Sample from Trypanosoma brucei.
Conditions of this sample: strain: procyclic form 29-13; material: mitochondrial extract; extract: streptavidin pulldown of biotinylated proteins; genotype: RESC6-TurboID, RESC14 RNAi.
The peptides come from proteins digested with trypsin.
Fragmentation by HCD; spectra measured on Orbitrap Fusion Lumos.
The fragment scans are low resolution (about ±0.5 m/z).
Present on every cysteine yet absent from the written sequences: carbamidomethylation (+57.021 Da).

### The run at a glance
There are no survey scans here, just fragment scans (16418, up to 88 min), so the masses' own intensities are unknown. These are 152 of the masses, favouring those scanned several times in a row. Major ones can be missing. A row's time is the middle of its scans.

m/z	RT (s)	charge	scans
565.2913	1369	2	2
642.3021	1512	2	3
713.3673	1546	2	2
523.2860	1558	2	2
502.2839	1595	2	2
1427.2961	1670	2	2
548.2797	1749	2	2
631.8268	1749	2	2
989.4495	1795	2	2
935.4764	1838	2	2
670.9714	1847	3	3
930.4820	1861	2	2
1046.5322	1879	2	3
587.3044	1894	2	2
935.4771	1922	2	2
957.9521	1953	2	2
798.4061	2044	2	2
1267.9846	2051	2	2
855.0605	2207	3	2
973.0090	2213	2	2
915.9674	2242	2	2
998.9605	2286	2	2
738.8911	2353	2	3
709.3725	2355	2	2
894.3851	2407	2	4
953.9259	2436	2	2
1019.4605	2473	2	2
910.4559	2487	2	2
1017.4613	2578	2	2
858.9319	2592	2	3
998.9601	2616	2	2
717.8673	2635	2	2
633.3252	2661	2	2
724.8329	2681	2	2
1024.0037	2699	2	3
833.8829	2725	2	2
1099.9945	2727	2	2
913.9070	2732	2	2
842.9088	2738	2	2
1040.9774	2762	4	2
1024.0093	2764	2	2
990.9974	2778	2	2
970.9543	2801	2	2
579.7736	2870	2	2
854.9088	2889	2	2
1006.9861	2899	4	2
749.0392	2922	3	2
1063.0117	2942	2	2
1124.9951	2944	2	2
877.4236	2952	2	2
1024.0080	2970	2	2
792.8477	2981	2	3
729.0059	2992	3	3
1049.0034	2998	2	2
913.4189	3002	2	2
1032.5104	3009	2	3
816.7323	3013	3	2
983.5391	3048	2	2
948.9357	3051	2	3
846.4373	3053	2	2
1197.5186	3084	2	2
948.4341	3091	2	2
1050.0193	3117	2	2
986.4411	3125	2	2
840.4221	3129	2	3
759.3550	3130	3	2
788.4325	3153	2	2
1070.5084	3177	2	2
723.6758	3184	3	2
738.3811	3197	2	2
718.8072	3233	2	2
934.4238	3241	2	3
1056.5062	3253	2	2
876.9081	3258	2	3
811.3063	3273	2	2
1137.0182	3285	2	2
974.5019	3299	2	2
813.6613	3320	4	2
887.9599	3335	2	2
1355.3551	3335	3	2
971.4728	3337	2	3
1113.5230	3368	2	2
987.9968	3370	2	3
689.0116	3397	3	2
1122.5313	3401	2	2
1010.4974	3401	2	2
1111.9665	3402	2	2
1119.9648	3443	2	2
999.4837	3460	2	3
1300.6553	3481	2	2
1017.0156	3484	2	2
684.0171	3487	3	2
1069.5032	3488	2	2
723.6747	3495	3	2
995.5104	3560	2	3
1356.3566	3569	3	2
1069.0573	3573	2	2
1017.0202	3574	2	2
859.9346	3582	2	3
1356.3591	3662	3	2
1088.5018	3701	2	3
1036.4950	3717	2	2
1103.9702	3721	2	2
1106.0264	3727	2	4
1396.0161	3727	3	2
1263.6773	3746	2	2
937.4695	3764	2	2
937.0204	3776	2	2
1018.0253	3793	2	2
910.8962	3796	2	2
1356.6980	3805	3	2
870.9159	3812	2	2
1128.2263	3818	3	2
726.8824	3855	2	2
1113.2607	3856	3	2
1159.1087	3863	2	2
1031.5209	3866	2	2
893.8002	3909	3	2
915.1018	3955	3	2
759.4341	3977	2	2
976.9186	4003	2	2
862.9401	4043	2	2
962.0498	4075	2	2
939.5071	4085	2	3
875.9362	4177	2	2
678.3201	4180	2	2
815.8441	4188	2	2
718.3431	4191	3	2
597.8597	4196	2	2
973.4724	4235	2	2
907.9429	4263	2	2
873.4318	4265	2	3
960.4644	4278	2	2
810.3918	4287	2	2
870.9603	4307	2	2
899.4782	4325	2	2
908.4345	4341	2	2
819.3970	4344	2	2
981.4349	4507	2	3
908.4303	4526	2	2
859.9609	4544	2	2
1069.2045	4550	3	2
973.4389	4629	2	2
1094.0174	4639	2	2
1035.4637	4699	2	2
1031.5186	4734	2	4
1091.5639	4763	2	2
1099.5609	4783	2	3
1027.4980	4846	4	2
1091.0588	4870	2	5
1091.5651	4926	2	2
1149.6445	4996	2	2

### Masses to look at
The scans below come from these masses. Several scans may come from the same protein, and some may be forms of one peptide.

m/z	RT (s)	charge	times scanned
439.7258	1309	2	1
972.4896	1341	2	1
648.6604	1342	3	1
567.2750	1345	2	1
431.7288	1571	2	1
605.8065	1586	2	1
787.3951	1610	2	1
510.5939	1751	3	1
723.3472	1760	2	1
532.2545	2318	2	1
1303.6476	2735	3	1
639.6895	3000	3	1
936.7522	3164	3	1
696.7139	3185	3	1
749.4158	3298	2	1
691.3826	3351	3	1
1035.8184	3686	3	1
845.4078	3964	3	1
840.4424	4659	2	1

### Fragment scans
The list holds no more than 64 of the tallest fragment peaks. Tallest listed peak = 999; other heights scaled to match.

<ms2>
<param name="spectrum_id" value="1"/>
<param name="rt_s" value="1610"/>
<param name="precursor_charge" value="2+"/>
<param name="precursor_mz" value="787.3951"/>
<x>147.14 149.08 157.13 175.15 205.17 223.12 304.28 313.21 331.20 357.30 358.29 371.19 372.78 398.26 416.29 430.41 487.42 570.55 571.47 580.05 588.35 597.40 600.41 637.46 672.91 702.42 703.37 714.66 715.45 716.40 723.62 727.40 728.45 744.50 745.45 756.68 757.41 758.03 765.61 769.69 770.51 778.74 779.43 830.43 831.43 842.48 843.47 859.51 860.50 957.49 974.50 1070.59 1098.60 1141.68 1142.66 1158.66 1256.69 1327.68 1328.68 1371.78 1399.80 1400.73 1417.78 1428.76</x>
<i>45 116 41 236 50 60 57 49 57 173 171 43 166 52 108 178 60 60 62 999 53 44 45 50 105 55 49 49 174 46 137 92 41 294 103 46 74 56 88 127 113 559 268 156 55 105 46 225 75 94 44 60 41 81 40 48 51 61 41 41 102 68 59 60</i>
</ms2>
Putative peptide: KTADALDDFHRER
ID confidence: 99%
Source protein: Acetyl-CoA carboxylase, putative (Tb08.10K10.720, Q57YR7)
Fragment ions: 157.13: y1-H2O | 175.15: y1 | 304.28: y2 | 398.26: b4-H2O | 416.29: b4 | 430.41: y6 2+ | 487.42: b5 | 580.05: y9 2+ | 597.40: y4 | 600.41: b6 | 637.46: y10 2+ | 672.91: y11 2+ | 715.45: b7 | 716.40: b7 isotope | 723.62: y12 2+ | 727.40: y5-NH3 | 728.45: y5-NH3 isotope | 744.50: y5 | 745.45: y5 isotope | 778.74: precursor-H2O 2+ | 830.43: b8 | 831.43: b8 isotope | 842.48: y6-NH3 | 843.47: y6-NH3 isotope | 859.51: y6 | 860.50: y6 isotope | 957.49: y7-NH3 | 974.50: y7 | 1070.59: y8-NH3 | 1141.68: y9-NH3 | 1142.66: y9-NH3 isotope | 1158.66: y9 | 1256.69: y10-NH3 | 1327.68: y11-NH3 | 1328.68: y11-NH3 isotope | 1371.78: a12 | 1399.80: b12 | 1400.73: b12 isotope | 1428.76: y12-NH3

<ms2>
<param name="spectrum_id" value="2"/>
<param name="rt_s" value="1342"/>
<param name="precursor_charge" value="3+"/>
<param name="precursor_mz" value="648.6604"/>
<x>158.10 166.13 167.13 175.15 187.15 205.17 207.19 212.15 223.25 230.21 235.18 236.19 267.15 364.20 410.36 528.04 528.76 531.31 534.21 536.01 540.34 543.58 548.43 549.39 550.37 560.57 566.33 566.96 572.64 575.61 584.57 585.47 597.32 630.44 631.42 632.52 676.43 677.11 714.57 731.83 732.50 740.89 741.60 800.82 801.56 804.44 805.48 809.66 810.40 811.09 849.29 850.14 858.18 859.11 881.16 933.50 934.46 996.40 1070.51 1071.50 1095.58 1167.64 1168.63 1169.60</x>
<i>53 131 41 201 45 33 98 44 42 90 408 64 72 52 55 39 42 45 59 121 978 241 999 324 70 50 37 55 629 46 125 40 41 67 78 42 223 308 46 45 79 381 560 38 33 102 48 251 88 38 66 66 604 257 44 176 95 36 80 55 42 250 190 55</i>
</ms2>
Putative peptide: TKPHEGTGTSERDPYIR
ID confidence: 99%
Source protein: Uncharacterized protein (Tb11.47.0024, Q387C7)
Fragment ions: 158.10: y1-NH3 | 175.15: y1 | 212.15: b2-H2O | 230.21: b2 | 410.36: y6 2+ | 531.31: y4-NH3 | 540.34: y14 3+ | 548.43: y4 | 549.39: y4 isotope | 572.64: y15 3+ | 597.32: y10 2+ | 676.43: y12 2+ | 740.89: y13 2+ | 809.66: y14 2+ | 858.18: y15 2+ | 996.40: b10

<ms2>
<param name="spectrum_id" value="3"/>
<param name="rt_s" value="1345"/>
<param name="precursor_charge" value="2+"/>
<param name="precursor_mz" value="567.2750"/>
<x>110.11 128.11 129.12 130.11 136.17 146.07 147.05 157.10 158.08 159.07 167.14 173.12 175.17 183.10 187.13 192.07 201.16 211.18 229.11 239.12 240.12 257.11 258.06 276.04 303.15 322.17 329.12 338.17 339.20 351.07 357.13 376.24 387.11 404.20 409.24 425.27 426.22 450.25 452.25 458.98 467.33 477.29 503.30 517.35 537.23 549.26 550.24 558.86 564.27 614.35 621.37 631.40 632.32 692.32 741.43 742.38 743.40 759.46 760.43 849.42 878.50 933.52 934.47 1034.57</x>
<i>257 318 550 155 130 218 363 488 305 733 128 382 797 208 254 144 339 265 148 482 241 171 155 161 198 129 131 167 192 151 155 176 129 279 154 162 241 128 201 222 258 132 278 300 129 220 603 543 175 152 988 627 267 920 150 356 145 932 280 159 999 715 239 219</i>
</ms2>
Putative peptide: EAMKGNNVDR
ID confidence: 35%
Source protein: Chaperone protein DNAJ, putative (Tb08.29H22.880, Q57VY8), if the peptide is right
Fragment ions: 157.10: y1-H2O | 173.12: a2 | 175.17: y1 | 183.10: b2-H2O | 201.16: b2 | 467.33: y8 2+ | 503.30: y4 | 517.35: b5 | 614.35: b6-NH3 | 631.40: b6 | 632.32: b6 isotope | 933.52: y8 | 934.47: y8 isotope

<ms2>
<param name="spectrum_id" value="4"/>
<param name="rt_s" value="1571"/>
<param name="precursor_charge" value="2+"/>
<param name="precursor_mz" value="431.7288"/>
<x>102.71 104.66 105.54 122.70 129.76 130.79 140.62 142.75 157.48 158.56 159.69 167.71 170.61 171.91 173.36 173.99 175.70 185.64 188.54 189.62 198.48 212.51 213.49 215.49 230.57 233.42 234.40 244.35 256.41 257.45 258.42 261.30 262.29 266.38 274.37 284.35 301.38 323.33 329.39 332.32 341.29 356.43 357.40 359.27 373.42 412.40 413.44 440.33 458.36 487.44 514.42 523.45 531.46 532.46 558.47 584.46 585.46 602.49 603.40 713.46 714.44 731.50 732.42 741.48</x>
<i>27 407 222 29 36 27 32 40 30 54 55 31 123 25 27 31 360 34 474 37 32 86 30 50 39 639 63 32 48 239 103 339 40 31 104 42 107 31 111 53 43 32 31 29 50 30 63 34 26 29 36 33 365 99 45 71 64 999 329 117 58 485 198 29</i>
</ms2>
Putative peptide: MEATGVVR
ID confidence: 99%
Source protein: Acetyl-CoA carboxylase, putative (Tb08.10K10.720, Q57YR7)
Fragment ions: 257.45: y5-H2O 2+ | 261.30: b2 | 274.37: y2 | 332.32: b3 | 356.43: y3-NH3 | 373.42: y3 | 412.40: y4-H2O | 413.44: y4-NH3 | 514.42: y5-NH3 | 531.46: y5 | 532.46: y5 isotope | 584.46: y6-H2O | 602.49: y6 | 603.40: y6 isotope | 713.46: y7-H2O | 731.50: y7 | 732.42: y7 isotope

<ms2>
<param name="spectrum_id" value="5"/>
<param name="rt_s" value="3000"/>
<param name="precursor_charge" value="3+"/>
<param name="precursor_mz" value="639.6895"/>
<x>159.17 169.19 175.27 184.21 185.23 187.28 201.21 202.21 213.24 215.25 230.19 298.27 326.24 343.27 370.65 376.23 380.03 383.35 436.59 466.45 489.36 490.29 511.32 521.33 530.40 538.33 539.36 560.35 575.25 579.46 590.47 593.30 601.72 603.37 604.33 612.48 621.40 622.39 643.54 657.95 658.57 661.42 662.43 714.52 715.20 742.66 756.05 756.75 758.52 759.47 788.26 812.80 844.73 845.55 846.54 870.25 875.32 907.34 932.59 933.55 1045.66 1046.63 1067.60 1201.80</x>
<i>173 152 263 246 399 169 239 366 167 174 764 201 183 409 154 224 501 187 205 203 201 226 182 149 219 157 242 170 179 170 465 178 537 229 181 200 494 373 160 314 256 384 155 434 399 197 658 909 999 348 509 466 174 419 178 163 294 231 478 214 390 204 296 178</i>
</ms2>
Putative peptide: RWFLLSVLPRQWCR
ID confidence: 50%
Source protein: MYND-type domain-containing protein (Tb11.02.0340, Q386N6), if the peptide is right
Fragment ions: 159.17: imm. W | 175.27: y1 | 326.24: b2-NH3 | 343.27: b2 | 466.45: b11 3+ | 490.29: b3 | 521.33: y3 | 601.72: y9 2+ | 603.37: b4 | 657.95: y10 2+ | 714.52: y11 2+ | 788.26: y12 2+ | 1201.80: y9

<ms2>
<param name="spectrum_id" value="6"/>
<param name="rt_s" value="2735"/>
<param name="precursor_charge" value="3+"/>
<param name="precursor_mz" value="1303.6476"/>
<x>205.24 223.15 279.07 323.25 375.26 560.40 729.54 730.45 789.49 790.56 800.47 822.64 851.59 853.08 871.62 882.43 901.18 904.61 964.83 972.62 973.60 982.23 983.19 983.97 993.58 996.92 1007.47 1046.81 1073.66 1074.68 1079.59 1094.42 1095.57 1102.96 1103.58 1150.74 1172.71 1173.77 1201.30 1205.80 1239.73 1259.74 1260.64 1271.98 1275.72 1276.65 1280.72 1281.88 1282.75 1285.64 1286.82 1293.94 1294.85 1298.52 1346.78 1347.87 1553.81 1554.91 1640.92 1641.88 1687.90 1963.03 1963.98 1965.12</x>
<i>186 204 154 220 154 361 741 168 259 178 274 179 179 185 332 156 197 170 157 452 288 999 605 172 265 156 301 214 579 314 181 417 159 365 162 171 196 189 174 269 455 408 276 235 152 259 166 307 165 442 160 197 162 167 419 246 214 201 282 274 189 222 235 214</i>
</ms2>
Putative peptide: IICGTHGAGIVAHQTAVNSSDNPM[Oxidation]LSSVTTAAPAADLSR isolated at M+2
ID confidence: 40%
Alternatives: IICGTHGAGIVAHQTAVNSSDN[Deamidated]PM[Oxidation]LSSVTTAAPAADLSR isolated at M+1 (10%); IICGTHGAGIVAH[Oxidation]QTAVNSSDNPMLSSVTTAAPAADLSR isolated at M+2 (10%); IICGTHGAGIVAHQTAVN[Deamidated]SSDNPM[Oxidation]LSSVTTAAPAADLSR isolated at M+1 (10%)
Source protein: Uncharacterized protein (Tb11.47.0024, Q387C7), if the peptide is right
Fragment ions (first sequence): 375.26: y3 | 729.54: y7 | 730.45: y7 isotope | 800.47: y8 | 871.62: y9 | 901.18: b18 2+ | 972.62: y10 | 973.60: y10 isotope | 1073.66: y11 | 1074.68: y11 isotope | 1079.59: b11 | 1102.96: b22 2+ | 1150.74: b12 | 1172.71: y12 | 1259.74: y13 | 1260.64: y13 isotope | 1346.78: y14 | 1347.87: y14 isotope

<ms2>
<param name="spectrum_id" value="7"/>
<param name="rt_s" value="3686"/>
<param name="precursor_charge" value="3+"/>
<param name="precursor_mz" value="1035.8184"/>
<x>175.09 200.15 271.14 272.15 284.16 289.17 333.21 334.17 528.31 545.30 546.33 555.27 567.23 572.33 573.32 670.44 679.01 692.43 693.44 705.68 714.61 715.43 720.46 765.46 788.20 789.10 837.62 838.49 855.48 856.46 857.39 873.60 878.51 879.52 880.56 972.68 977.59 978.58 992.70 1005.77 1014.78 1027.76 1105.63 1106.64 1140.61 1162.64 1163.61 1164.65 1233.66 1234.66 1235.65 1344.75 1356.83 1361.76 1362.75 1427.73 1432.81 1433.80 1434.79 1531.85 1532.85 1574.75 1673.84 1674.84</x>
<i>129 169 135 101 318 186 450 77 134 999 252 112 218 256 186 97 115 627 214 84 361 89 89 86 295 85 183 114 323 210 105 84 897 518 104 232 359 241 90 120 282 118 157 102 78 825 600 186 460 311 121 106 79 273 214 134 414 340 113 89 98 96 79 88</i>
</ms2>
Putative peptide: CKPADPADPTSSEAFVAQAGQVWFPDSAR
ID confidence: 99%
Source protein: Acetyl-CoA carboxylase, putative (Tb08.10K10.720, Q57YR7)
Fragment ions: 175.09: y1 | 271.14: b2-H2O | 289.17: b2 | 333.21: y3 | 528.31: y5-NH3 | 545.30: y5 | 546.33: y5 isotope | 555.27: b5-NH3 | 572.33: b5 | 679.01: b13 2+ | 692.43: y6 | 693.44: y6 isotope | 714.61: b14 2+ | 788.20: b15 2+ | 837.62: b16 2+ | 855.48: b8 | 856.46: b8 isotope | 878.51: y7 | 879.52: y7 isotope | 972.68: b19 2+ | 977.59: y8 | 978.58: y8 isotope | 1105.63: y9 | 1106.64: y9 isotope | 1140.61: b11 | 1162.64: y10 | 1163.61: y10 isotope | 1233.66: y11 | 1234.66: y11 isotope | 1344.75: y12-NH3 | 1356.83: b13 | 1361.76: y12 | 1362.75: y12 isotope | 1427.73: b14 | 1432.81: y13 | 1433.80: y13 isotope | 1531.85: y14 | 1532.85: y14 isotope | 1574.75: b15 | 1673.84: b16 | 1674.84: b16 isotope

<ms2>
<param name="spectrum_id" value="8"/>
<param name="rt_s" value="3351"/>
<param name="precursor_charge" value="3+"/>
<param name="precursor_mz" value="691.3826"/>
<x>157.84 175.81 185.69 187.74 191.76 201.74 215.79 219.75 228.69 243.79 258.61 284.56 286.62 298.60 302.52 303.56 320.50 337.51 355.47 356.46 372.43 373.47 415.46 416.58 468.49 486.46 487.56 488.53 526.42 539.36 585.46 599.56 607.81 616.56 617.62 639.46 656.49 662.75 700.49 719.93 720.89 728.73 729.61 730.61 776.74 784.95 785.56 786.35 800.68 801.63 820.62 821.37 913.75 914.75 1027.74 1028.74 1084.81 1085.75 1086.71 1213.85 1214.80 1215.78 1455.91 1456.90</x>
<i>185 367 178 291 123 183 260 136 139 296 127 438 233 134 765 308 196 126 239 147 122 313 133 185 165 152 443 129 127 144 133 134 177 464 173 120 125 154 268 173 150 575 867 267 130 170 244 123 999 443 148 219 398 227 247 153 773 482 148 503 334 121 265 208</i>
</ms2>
Putative peptide: MSTLALGGQEGNLALEALKR
ID confidence: 99%
Source protein: Uncharacterized protein (Tb11.47.0024, Q387C7)
Fragment ions: 416.58: y3 | 487.56: y4 | 488.53: y4 isotope | 585.46: y17 3+ | 599.56: b6-H2O or y5-NH3 | 607.81: y11 2+ | 616.56: y5 | 617.62: y5 isotope | 656.49: b7-H2O | 728.73: y14 2+ | 729.61: y6 | 730.61: y6 isotope | 800.68: y7 | 801.63: y7 isotope | 820.62: y16 2+ | 913.75: y8 | 914.75: y8 isotope | 1027.74: y9 | 1028.74: y9 isotope | 1084.81: y10 | 1085.75: y10 isotope | 1213.85: y11 | 1214.80: y11 isotope | 1455.91: y14

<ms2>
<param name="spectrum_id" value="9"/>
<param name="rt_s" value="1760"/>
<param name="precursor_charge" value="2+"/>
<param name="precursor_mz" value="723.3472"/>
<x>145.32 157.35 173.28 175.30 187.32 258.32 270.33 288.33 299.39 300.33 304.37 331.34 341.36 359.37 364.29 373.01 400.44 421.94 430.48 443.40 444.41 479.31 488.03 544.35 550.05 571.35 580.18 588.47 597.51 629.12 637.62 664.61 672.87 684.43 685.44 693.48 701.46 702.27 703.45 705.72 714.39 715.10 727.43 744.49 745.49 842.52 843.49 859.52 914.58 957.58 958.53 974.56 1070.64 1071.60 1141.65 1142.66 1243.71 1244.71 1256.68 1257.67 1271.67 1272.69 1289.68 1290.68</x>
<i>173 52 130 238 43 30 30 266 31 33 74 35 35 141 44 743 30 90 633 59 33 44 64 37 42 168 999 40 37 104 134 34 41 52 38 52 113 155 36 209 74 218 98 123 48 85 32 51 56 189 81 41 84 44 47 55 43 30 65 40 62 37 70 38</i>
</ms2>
Relative to scan 1, this peptide measures about 128.10 Da lighter. Recurring here: that scan's y2, y4, y5, y6, y6 2+, y7, y9 2+ and y10 2+. Moved by the same mass: scan 1's b4 to 288.33 (b3 here), b5 to 359.37 (b4 here), b12 to 1271.67 (b11 here).
Putative peptide: TADALDDFHRER
ID confidence: 99%
Source protein: Acetyl-CoA carboxylase, putative (Tb08.10K10.720, Q57YR7)
Fragment ions: 145.32: a2 | 157.35: y1-H2O | 173.28: b2 | 175.30: y1 | 270.33: b3-H2O | 288.33: b3 | 304.37: y2 | 331.34: a4 | 341.36: b4-H2O | 359.37: b4 | 430.48: y6 2+ | 443.40: y3-NH3 | 488.03: y7 2+ | 580.18: y9 2+ | 597.51: y4 | 637.62: y10 2+ | 684.43: b7-H2O | 727.43: y5-NH3 | 744.49: y5 | 745.49: y5 isotope | 842.52: y6-NH3 | 843.49: y6-NH3 isotope | 859.52: y6 | 957.58: y7-NH3 | 958.53: y7-NH3 isotope | 974.56: y7 | 1070.64: y8-NH3 | 1071.60: y8-NH3 isotope | 1141.65: y9-NH3 | 1142.66: b10 | 1243.71: a11 | 1256.68: y10-NH3 | 1257.67: y10-NH3 isotope | 1271.67: b11 | 1272.69: b11 isotope

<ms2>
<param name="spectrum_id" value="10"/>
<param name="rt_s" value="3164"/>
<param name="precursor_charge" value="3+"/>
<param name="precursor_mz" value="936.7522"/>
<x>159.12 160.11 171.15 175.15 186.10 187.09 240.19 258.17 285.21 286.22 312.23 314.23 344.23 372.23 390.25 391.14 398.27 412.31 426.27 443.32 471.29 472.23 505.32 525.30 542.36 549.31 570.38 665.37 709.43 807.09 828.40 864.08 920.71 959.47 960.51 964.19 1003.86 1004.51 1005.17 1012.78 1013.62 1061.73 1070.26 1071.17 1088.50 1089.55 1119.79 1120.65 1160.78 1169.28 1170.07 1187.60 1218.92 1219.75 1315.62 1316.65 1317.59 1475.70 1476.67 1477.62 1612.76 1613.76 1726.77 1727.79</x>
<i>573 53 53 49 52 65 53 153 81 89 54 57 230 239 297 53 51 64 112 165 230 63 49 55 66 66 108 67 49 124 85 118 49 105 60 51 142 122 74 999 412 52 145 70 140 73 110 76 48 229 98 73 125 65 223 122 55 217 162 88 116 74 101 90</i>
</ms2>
Putative peptide: GGAWVVVDPSIN[Deamidated]HCGAVEMYCDGSAR
ID confidence: 55%
Alternatives: GGAWVVVDPSINHCGAVEMYCDGSAR isolated at M+1 (30%)
Source protein: Acetyl-CoA carboxylase, putative (Tb08.10K10.720, Q57YR7)
Fragment ions (first sequence): 159.12: imm. W | 175.15: y1 | 186.10: b3 | 344.23: a4 | 372.23: b4 | 390.25: y4 | 391.14: y4 isotope | 443.32: a5 | 471.29: b5 | 472.23: b5 isotope | 505.32: y5 | 542.36: a6 | 570.38: b6 | 665.37: y6 | 807.09: y14 2+ | 828.40: y7 | 959.47: y8 | 960.51: y8 isotope | 1012.78: y18 2+ | 1061.73: y19-H2O 2+ | 1070.26: y19 2+ | 1088.50: y9 | 1089.55: y9 isotope | 1119.79: y20 2+ | 1160.78: y21-H2O 2+ | 1187.60: y10 | 1218.92: y22 2+ | 1315.62: y12 | 1316.65: y12 isotope | 1475.70: y13 or b14-H2O | 1612.76: y14 | 1613.76: y14 isotope

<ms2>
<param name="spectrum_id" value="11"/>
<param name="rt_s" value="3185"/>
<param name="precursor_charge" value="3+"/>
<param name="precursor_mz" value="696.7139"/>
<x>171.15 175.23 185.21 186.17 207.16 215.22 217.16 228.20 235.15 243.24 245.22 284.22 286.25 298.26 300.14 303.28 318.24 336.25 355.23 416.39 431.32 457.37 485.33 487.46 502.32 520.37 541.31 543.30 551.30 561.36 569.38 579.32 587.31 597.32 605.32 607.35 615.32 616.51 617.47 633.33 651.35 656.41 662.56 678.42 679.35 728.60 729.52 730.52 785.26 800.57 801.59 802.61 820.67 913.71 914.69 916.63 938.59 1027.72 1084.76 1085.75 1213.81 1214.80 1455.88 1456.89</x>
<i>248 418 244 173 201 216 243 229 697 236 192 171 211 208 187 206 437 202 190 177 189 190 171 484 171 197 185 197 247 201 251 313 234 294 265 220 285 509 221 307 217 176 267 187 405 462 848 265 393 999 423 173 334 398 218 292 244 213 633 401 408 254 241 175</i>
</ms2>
Compared with scan 8, this peptide measures about 15.99 Da heavier. Recurring here: scan 8's y8, y9, y10, y11, y11 2+, y14, y14 2+ and y16 2+.
Putative peptide: M[Oxidation]STLALGGQEGNLALEALKR
ID confidence: 99%
Source protein: Uncharacterized protein (Tb11.47.0024, Q387C7)
Fragment ions: 175.23: y1 | 207.16: a2 | 217.16: b2-H2O | 235.15: b2 | 286.25: y2-NH3 | 303.28: y2 | 318.24: b3-H2O | 336.25: b3 | 416.39: y3 | 431.32: b4-H2O | 457.37: y8 2+ | 487.46: y4 | 502.32: b5-H2O | 520.37: b5 | 543.30: y10 2+ | 579.32: b12-H2O 2+ or y17-H2O 3+ | 607.35: y11 2+ | 615.32: b6-H2O | 616.51: y5 | 617.47: y5 isotope | 633.33: b6 | 728.60: y14 2+ | 729.52: y6 | 730.52: y6 isotope | 785.26: y15 2+ | 800.57: y7 | 820.67: y16 2+ | 913.71: y8 | 914.69: y8 isotope | 1027.72: y9 | 1084.76: y10 | 1085.75: y10 isotope | 1213.81: y11 | 1214.80: y11 isotope | 1455.88: y14 | 1456.89: y14 isotope

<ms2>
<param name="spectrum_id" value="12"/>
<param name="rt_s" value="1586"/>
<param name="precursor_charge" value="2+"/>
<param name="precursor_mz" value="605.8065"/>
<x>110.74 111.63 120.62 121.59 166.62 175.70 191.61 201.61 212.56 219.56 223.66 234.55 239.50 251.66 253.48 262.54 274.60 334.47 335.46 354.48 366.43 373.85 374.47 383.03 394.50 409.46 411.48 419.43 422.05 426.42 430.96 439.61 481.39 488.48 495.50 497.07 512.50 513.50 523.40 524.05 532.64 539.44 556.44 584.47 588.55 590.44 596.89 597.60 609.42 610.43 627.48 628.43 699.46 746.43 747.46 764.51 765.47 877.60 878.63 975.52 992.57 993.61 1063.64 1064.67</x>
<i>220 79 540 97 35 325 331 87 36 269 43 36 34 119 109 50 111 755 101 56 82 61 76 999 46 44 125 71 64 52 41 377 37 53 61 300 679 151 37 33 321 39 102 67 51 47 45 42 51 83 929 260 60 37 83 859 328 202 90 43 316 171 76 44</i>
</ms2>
Putative peptide: FADLHDTHVR
ID confidence: 99%
Source protein: Acetyl-CoA carboxylase, putative (Tb08.10K10.720, Q57YR7)
Fragment ions: 219.56: b2 | 274.60: y2 | 334.47: b3 | 383.03: y6 2+ | 394.50: y3-NH3 | 411.48: y3 | 419.43: a4 | 439.61: y7 2+ | 495.50: y4-NH3 | 497.07: y8 2+ | 512.50: y4 | 513.50: y4 isotope | 532.64: y9 2+ | 556.44: a5 | 584.47: b5 | 609.42: y5-H2O | 610.43: y5-NH3 | 627.48: y5 | 628.43: y5 isotope | 699.46: b6 | 746.43: y6-H2O | 747.46: y6-NH3 | 764.51: y6 | 765.47: y6 isotope | 877.60: y7 | 878.63: y7 isotope | 992.57: y8 | 993.61: y8 isotope | 1063.64: y9 | 1064.67: y9 isotope

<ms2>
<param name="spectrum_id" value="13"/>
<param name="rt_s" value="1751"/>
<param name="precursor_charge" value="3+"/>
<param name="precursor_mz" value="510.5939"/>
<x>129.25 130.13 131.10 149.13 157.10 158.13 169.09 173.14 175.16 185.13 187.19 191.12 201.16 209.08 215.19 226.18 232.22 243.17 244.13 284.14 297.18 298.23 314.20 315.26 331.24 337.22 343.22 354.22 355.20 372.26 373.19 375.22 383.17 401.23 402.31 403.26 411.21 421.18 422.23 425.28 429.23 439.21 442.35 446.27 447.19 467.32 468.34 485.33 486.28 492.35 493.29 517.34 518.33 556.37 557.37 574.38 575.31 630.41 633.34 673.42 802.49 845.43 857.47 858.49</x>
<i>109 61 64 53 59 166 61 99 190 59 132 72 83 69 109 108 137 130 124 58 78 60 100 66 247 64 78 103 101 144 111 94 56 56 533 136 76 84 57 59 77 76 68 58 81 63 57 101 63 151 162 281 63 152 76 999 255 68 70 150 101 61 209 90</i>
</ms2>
Putative peptide: NKELAEGDVGDAVGR
ID confidence: 99%
Source protein: Uncharacterized protein (Tb11.47.0024, Q387C7)
Fragment ions: 158.13: y1-NH3 | 175.16: y1 | 215.19: a2 or y2-NH3 | 226.18: b2-NH3 | 232.22: y2 | 243.17: b2 | 314.20: y3-NH3 | 331.24: y3 | 337.22: y7 2+ | 343.22: b6 2+ | 354.22: b3-H2O | 372.26: b3 | 402.31: y4 | 403.26: y4 isotope | 429.23: b8 2+ | 467.32: b4-H2O | 485.33: b4 | 517.34: y5 | 518.33: y5 isotope | 556.37: b5 or y6-H2O | 574.38: y6 | 575.31: y6 isotope | 673.42: y7 | 845.43: y9 | 857.47: b8 | 858.49: b8 isotope

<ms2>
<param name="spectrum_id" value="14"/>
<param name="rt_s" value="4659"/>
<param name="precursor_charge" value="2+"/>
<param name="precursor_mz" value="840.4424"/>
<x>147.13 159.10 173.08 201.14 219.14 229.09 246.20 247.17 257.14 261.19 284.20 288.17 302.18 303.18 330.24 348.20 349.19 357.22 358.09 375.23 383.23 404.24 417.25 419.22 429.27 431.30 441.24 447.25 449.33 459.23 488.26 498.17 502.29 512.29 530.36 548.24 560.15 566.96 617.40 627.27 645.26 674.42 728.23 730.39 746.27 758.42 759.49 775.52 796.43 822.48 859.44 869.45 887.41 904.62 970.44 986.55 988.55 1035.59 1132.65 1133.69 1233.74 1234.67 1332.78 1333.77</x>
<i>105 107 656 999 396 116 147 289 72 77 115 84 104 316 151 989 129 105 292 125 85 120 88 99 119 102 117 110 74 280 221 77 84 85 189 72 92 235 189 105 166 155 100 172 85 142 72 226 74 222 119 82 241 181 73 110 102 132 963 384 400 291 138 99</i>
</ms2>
Putative peptide: SLFVTPMETWLEVK
ID confidence: 99%
Source protein: Uncharacterized protein (Tb11.47.0024, Q387C7)
Fragment ions: 147.13: y1 | 159.10: imm. W | 173.08: a2 | 201.14: b2 | 229.09: y2-NH3 | 246.20: y2 | 330.24: b3-H2O | 348.20: b3 | 357.22: y3-H2O | 375.23: y3 | 419.22: a4 | 429.27: b4-H2O | 447.25: b4 | 488.26: y4 | 530.36: b5-H2O | 548.24: b5 | 566.96: y9 2+ | 617.40: a6 or y10 2+ | 627.27: b6-H2O | 645.26: b6 | 674.42: y5 | 758.42: b7-H2O or y6-NH3 | 775.52: y6 | 887.41: b8-H2O or y7-NH3 | 904.62: y7 | 988.55: b9-H2O | 1035.59: y8 | 1132.65: y9 | 1133.69: y9 isotope | 1233.74: y10 | 1234.67: y10 isotope | 1332.78: y11 | 1333.77: y11 isotope

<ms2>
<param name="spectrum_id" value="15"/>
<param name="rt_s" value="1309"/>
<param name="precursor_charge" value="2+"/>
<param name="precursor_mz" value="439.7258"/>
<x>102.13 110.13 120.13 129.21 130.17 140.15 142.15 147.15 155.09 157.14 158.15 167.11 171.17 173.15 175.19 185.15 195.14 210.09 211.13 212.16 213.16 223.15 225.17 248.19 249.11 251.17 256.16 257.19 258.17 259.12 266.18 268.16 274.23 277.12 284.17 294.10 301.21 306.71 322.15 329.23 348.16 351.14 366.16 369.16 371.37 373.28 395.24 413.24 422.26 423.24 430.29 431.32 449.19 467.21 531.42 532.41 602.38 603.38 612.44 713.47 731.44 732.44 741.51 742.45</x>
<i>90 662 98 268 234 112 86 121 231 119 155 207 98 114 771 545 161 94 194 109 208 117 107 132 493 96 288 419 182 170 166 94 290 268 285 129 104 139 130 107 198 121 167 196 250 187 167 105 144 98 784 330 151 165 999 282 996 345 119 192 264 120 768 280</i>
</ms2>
Compared with scan 4, the neutral mass is about 15.99 Da heavier. The peaks in common include that scan's y2, y3, y5, y6 and y7. Moved by the same mass: scan 4's b2 to 277.12, b3 to 348.16.
Putative peptide: M[Oxidation]EATGVVR
ID confidence: 99%
Source protein: Acetyl-CoA carboxylase, putative (Tb08.10K10.720, Q57YR7)
Fragment ions: 120.13: a1 | 157.14: y1-H2O | 158.15: y1-NH3 | 175.19: y1 | 249.11: a2 | 256.16: y2-H2O | 257.19: y2-NH3 or y5-H2O 2+ | 266.18: y5 2+ | 274.23: y2 | 277.12: b2 | 348.16: b3 | 373.28: y3 | 413.24: y4-NH3 | 430.29: y4 | 449.19: b4 | 531.42: y5 | 532.41: y5 isotope | 602.38: y6 | 603.38: y6 isotope | 713.47: y7-H2O | 731.44: y7 | 732.44: y7 isotope

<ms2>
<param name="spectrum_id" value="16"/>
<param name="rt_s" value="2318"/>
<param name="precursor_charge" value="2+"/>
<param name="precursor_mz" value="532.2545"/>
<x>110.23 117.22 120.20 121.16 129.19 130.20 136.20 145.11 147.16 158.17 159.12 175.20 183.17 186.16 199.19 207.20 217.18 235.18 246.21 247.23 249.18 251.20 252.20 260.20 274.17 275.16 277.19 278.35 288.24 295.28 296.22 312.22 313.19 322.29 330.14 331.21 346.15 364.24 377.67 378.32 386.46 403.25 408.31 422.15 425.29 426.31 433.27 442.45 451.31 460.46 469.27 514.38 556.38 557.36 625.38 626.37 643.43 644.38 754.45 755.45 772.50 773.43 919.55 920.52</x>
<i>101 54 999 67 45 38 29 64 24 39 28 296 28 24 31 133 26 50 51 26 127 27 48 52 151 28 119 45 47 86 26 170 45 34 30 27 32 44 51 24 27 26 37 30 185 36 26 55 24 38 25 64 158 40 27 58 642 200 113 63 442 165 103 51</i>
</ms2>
Putative peptide: GSFESMLHR
ID confidence: 99%
Source protein: Uncharacterized protein (Tb11.47.0024, Q387C7)
Fragment ions: 110.23: imm. H | 117.22: a2 | 120.20: imm. F | 145.11: b2 | 158.17: y1-NH3 | 175.20: y1 | 274.17: b3-H2O | 295.28: y2-NH3 | 312.22: y2 | 322.29: y5 2+ | 403.25: b4-H2O | 408.31: y3-NH3 | 425.29: y3 | 426.31: y3 isotope | 556.38: y4 | 557.36: y4 isotope | 625.38: y5-H2O | 626.37: y5-NH3 | 643.43: y5 | 644.38: y5 isotope | 754.45: y6-H2O | 772.50: y6 | 773.43: y6 isotope | 919.55: y7 | 920.52: y7 isotope

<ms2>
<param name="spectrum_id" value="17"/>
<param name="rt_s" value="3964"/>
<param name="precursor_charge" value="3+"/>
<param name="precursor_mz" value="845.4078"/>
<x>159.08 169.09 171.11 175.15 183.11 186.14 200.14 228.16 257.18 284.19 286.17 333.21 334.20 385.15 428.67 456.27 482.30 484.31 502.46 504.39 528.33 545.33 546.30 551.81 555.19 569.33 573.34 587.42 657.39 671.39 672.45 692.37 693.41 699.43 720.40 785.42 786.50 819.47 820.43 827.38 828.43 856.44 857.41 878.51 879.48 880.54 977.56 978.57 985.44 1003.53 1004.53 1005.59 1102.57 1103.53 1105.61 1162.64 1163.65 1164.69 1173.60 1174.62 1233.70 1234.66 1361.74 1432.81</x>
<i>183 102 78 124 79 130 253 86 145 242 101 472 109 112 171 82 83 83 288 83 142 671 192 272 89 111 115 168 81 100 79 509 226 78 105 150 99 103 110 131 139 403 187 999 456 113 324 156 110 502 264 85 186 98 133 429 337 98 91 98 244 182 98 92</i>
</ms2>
Relative to scan 7, the neutral mass is about 571.23 Da lighter. The peaks in common include that scan's y6, y7, y8, y9, y10, y11, y12 and y13. Moved by the same mass: scan 7's b8 to 284.19 (b3 here), b11 to 569.33 (b6 here), b13 to 785.42 (b8 here), b14 to 856.44 (b9 here), b15 to 1003.53 (b10 here).
Putative peptide: PADPTSSEAFVAQAGQVWFPDSAR
ID confidence: 99%
Source protein: Acetyl-CoA carboxylase, putative (Tb08.10K10.720, Q57YR7)
Fragment ions: 159.08: imm. W | 169.09: b2 | 175.15: y1 | 228.16: y2-H2O | 284.19: b3 | 333.21: y3 | 482.30: b5 | 502.46: b10 2+ | 528.33: y5-NH3 | 545.33: y5 | 546.30: y5 isotope | 569.33: b6 | 587.42: b12 2+ | 692.37: y6 | 693.41: y6 isotope | 785.42: b8 | 828.43: a9 | 856.44: b9 | 857.41: b9 isotope | 878.51: y7 | 879.48: y7 isotope | 977.56: y8 | 978.57: y8 isotope | 985.44: b10-H2O | 1003.53: b10 | 1004.53: b10 isotope | 1102.57: b11 | 1103.53: b11 isotope | 1105.61: y9 | 1162.64: y10 | 1163.65: y10 isotope | 1173.60: b12 | 1174.62: y22-H2O 2+ | 1233.70: y11 | 1234.66: y11 isotope | 1361.74: y12 | 1432.81: y13

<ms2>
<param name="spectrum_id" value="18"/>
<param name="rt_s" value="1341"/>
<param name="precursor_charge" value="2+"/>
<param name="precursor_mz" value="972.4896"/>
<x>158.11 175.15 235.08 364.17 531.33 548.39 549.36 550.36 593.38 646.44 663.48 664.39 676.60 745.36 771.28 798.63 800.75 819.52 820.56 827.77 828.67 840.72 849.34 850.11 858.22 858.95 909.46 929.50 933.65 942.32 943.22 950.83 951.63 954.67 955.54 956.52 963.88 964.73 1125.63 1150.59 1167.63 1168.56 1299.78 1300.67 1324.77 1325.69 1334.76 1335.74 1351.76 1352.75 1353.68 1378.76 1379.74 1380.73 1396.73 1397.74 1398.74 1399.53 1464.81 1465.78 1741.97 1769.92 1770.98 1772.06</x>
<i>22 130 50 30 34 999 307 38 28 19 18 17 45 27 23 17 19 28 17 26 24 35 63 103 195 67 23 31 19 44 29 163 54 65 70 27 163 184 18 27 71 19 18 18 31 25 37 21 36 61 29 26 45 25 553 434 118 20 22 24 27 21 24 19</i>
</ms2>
The same neutral mass as scan 2, in a different charge state and at about the same time. The peaks in common include scan 2's y1, y4, y12 2+ and y15 2+.
Putative peptide: TKPHEGTGTSERDPYIR
ID confidence: 99%
Source protein: Uncharacterized protein (Tb11.47.0024, Q387C7)
Fragment ions: 158.11: y1-NH3 | 175.15: y1 | 531.33: y4-NH3 | 548.39: y4 | 549.36: y4 isotope | 593.38: b5 | 663.48: y5 | 676.60: y12 2+ | 819.52: y6 | 820.56: y6 isotope | 858.22: y15 2+ | 909.46: b9 | 963.88: precursor-H2O 2+ | 1125.63: b11 | 1334.76: y12-NH3 | 1335.74: y12-NH3 isotope | 1351.76: y12 | 1378.76: b13-H2O | 1379.74: b13-NH3 | 1380.73: b13-NH3 isotope | 1396.73: b13 | 1397.74: b13 isotope | 1465.78: a14 | 1741.97: a16 | 1769.92: b16 | 1770.98: b16 isotope

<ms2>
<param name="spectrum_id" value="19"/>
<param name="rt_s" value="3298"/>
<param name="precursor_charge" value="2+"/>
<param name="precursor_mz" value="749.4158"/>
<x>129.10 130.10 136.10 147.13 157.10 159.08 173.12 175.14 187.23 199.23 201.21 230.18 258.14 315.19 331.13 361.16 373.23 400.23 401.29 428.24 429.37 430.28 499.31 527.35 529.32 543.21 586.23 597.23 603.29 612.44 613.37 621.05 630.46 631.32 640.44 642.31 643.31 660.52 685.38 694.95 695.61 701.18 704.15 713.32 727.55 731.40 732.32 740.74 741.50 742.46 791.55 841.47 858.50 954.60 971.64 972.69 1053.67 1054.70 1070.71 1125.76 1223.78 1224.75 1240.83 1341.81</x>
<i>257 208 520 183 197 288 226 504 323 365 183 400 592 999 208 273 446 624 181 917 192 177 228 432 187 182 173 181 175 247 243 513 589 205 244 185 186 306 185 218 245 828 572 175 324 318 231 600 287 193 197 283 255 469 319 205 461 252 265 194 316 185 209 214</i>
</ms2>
Putative peptide: PCGIVLVETRPTR
ID confidence: 99%
Source protein: Acetyl-CoA carboxylase, putative (Tb08.10K10.720, Q57YR7)
Fragment ions: 157.10: y1-H2O | 175.14: y1 | 230.18: a2 | 258.14: b2 | 315.19: b3 | 373.23: y3 | 400.23: a4 | 428.24: b4 | 429.37: b4 isotope | 499.31: a5 | 527.35: b5 | 529.32: y4 | 621.05: y11 2+ | 630.46: y5 | 631.32: y5 isotope | 640.44: b6 | 701.18: y12 2+ | 740.74: precursor-H2O 2+ | 841.47: y7-NH3 | 858.50: y7 | 971.64: y8 | 972.69: y8 isotope | 1070.71: y9 | 1125.76: b10 | 1240.83: y11

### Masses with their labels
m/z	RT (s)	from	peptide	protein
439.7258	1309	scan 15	M[Oxidation]EATGVVR	Tb08.10K10.720
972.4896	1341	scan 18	TKPHEGTGTSERDPYIR	Uncharacterized protein (Q387C7)
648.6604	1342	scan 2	TKPHEGTGTSERDPYIR	Uncharacterized protein (Q387C7)
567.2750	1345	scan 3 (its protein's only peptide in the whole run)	EAMKGNNVDR (only a guess)	Tb08.29H22.880, if the peptide is right (rests on one peptide)
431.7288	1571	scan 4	MEATGVVR	Tb08.10K10.720
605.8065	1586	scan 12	FADLHDTHVR	Tb08.10K10.720
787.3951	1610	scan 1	KTADALDDFHRER	Tb08.10K10.720
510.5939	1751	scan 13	NKELAEGDVGDAVGR	Uncharacterized protein (Q387C7)
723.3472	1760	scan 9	TADALDDFHRER	Tb08.10K10.720
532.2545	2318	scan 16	GSFESMLHR	Uncharacterized protein (Q387C7)
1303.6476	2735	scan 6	IICGTHGAGIVAHQTAVNSSDNPM[Oxidation]LSSVTTAAPAADLSR isolated at M+2 (only a guess)	Uncharacterized protein (Q387C7), if the peptide is right
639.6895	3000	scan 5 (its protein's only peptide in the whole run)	RWFLLSVLPRQWCR (only a guess)	MYND-type domain-containing protein (Q386N6), if the peptide is right (rests on one peptide)
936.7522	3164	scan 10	GGAWVVVDPSIN[Deamidated]HCGAVEMYCDGSAR (uncertain)	Tb08.10K10.720
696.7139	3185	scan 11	M[Oxidation]STLALGGQEGNLALEALKR	Uncharacterized protein (Q387C7)
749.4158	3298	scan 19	PCGIVLVETRPTR	Tb08.10K10.720
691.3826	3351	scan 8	MSTLALGGQEGNLALEALKR	Uncharacterized protein (Q387C7)
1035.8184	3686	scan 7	CKPADPADPTSSEAFVAQAGQVWFPDSAR	Tb08.10K10.720
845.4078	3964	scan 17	PADPTSSEAFVAQAGQVWFPDSAR	Tb08.10K10.720
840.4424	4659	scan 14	SLFVTPMETWLEVK	Uncharacterized protein (Q387C7)

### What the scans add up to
- Scans 1, 4, 7, 9, 10, 12, 15, 17 and 19: 8 peptides of Acetyl-CoA carboxylase, putative (Tb08.10K10.720, Q57YR7). These scans cover residues 1834-1846, 1848-1889, 1942-1967 and 2023-2040 of its 2181 residues.
- Scans 2, 8, 11, 13, 14, 16 and 18: 5 peptides of Uncharacterized protein (Tb11.47.0024, Q387C7). These scans cover residues 76-92, 208-216, 225-244, 417-431 and 828-841 of its 874 residues. Scan 6 may belong here too.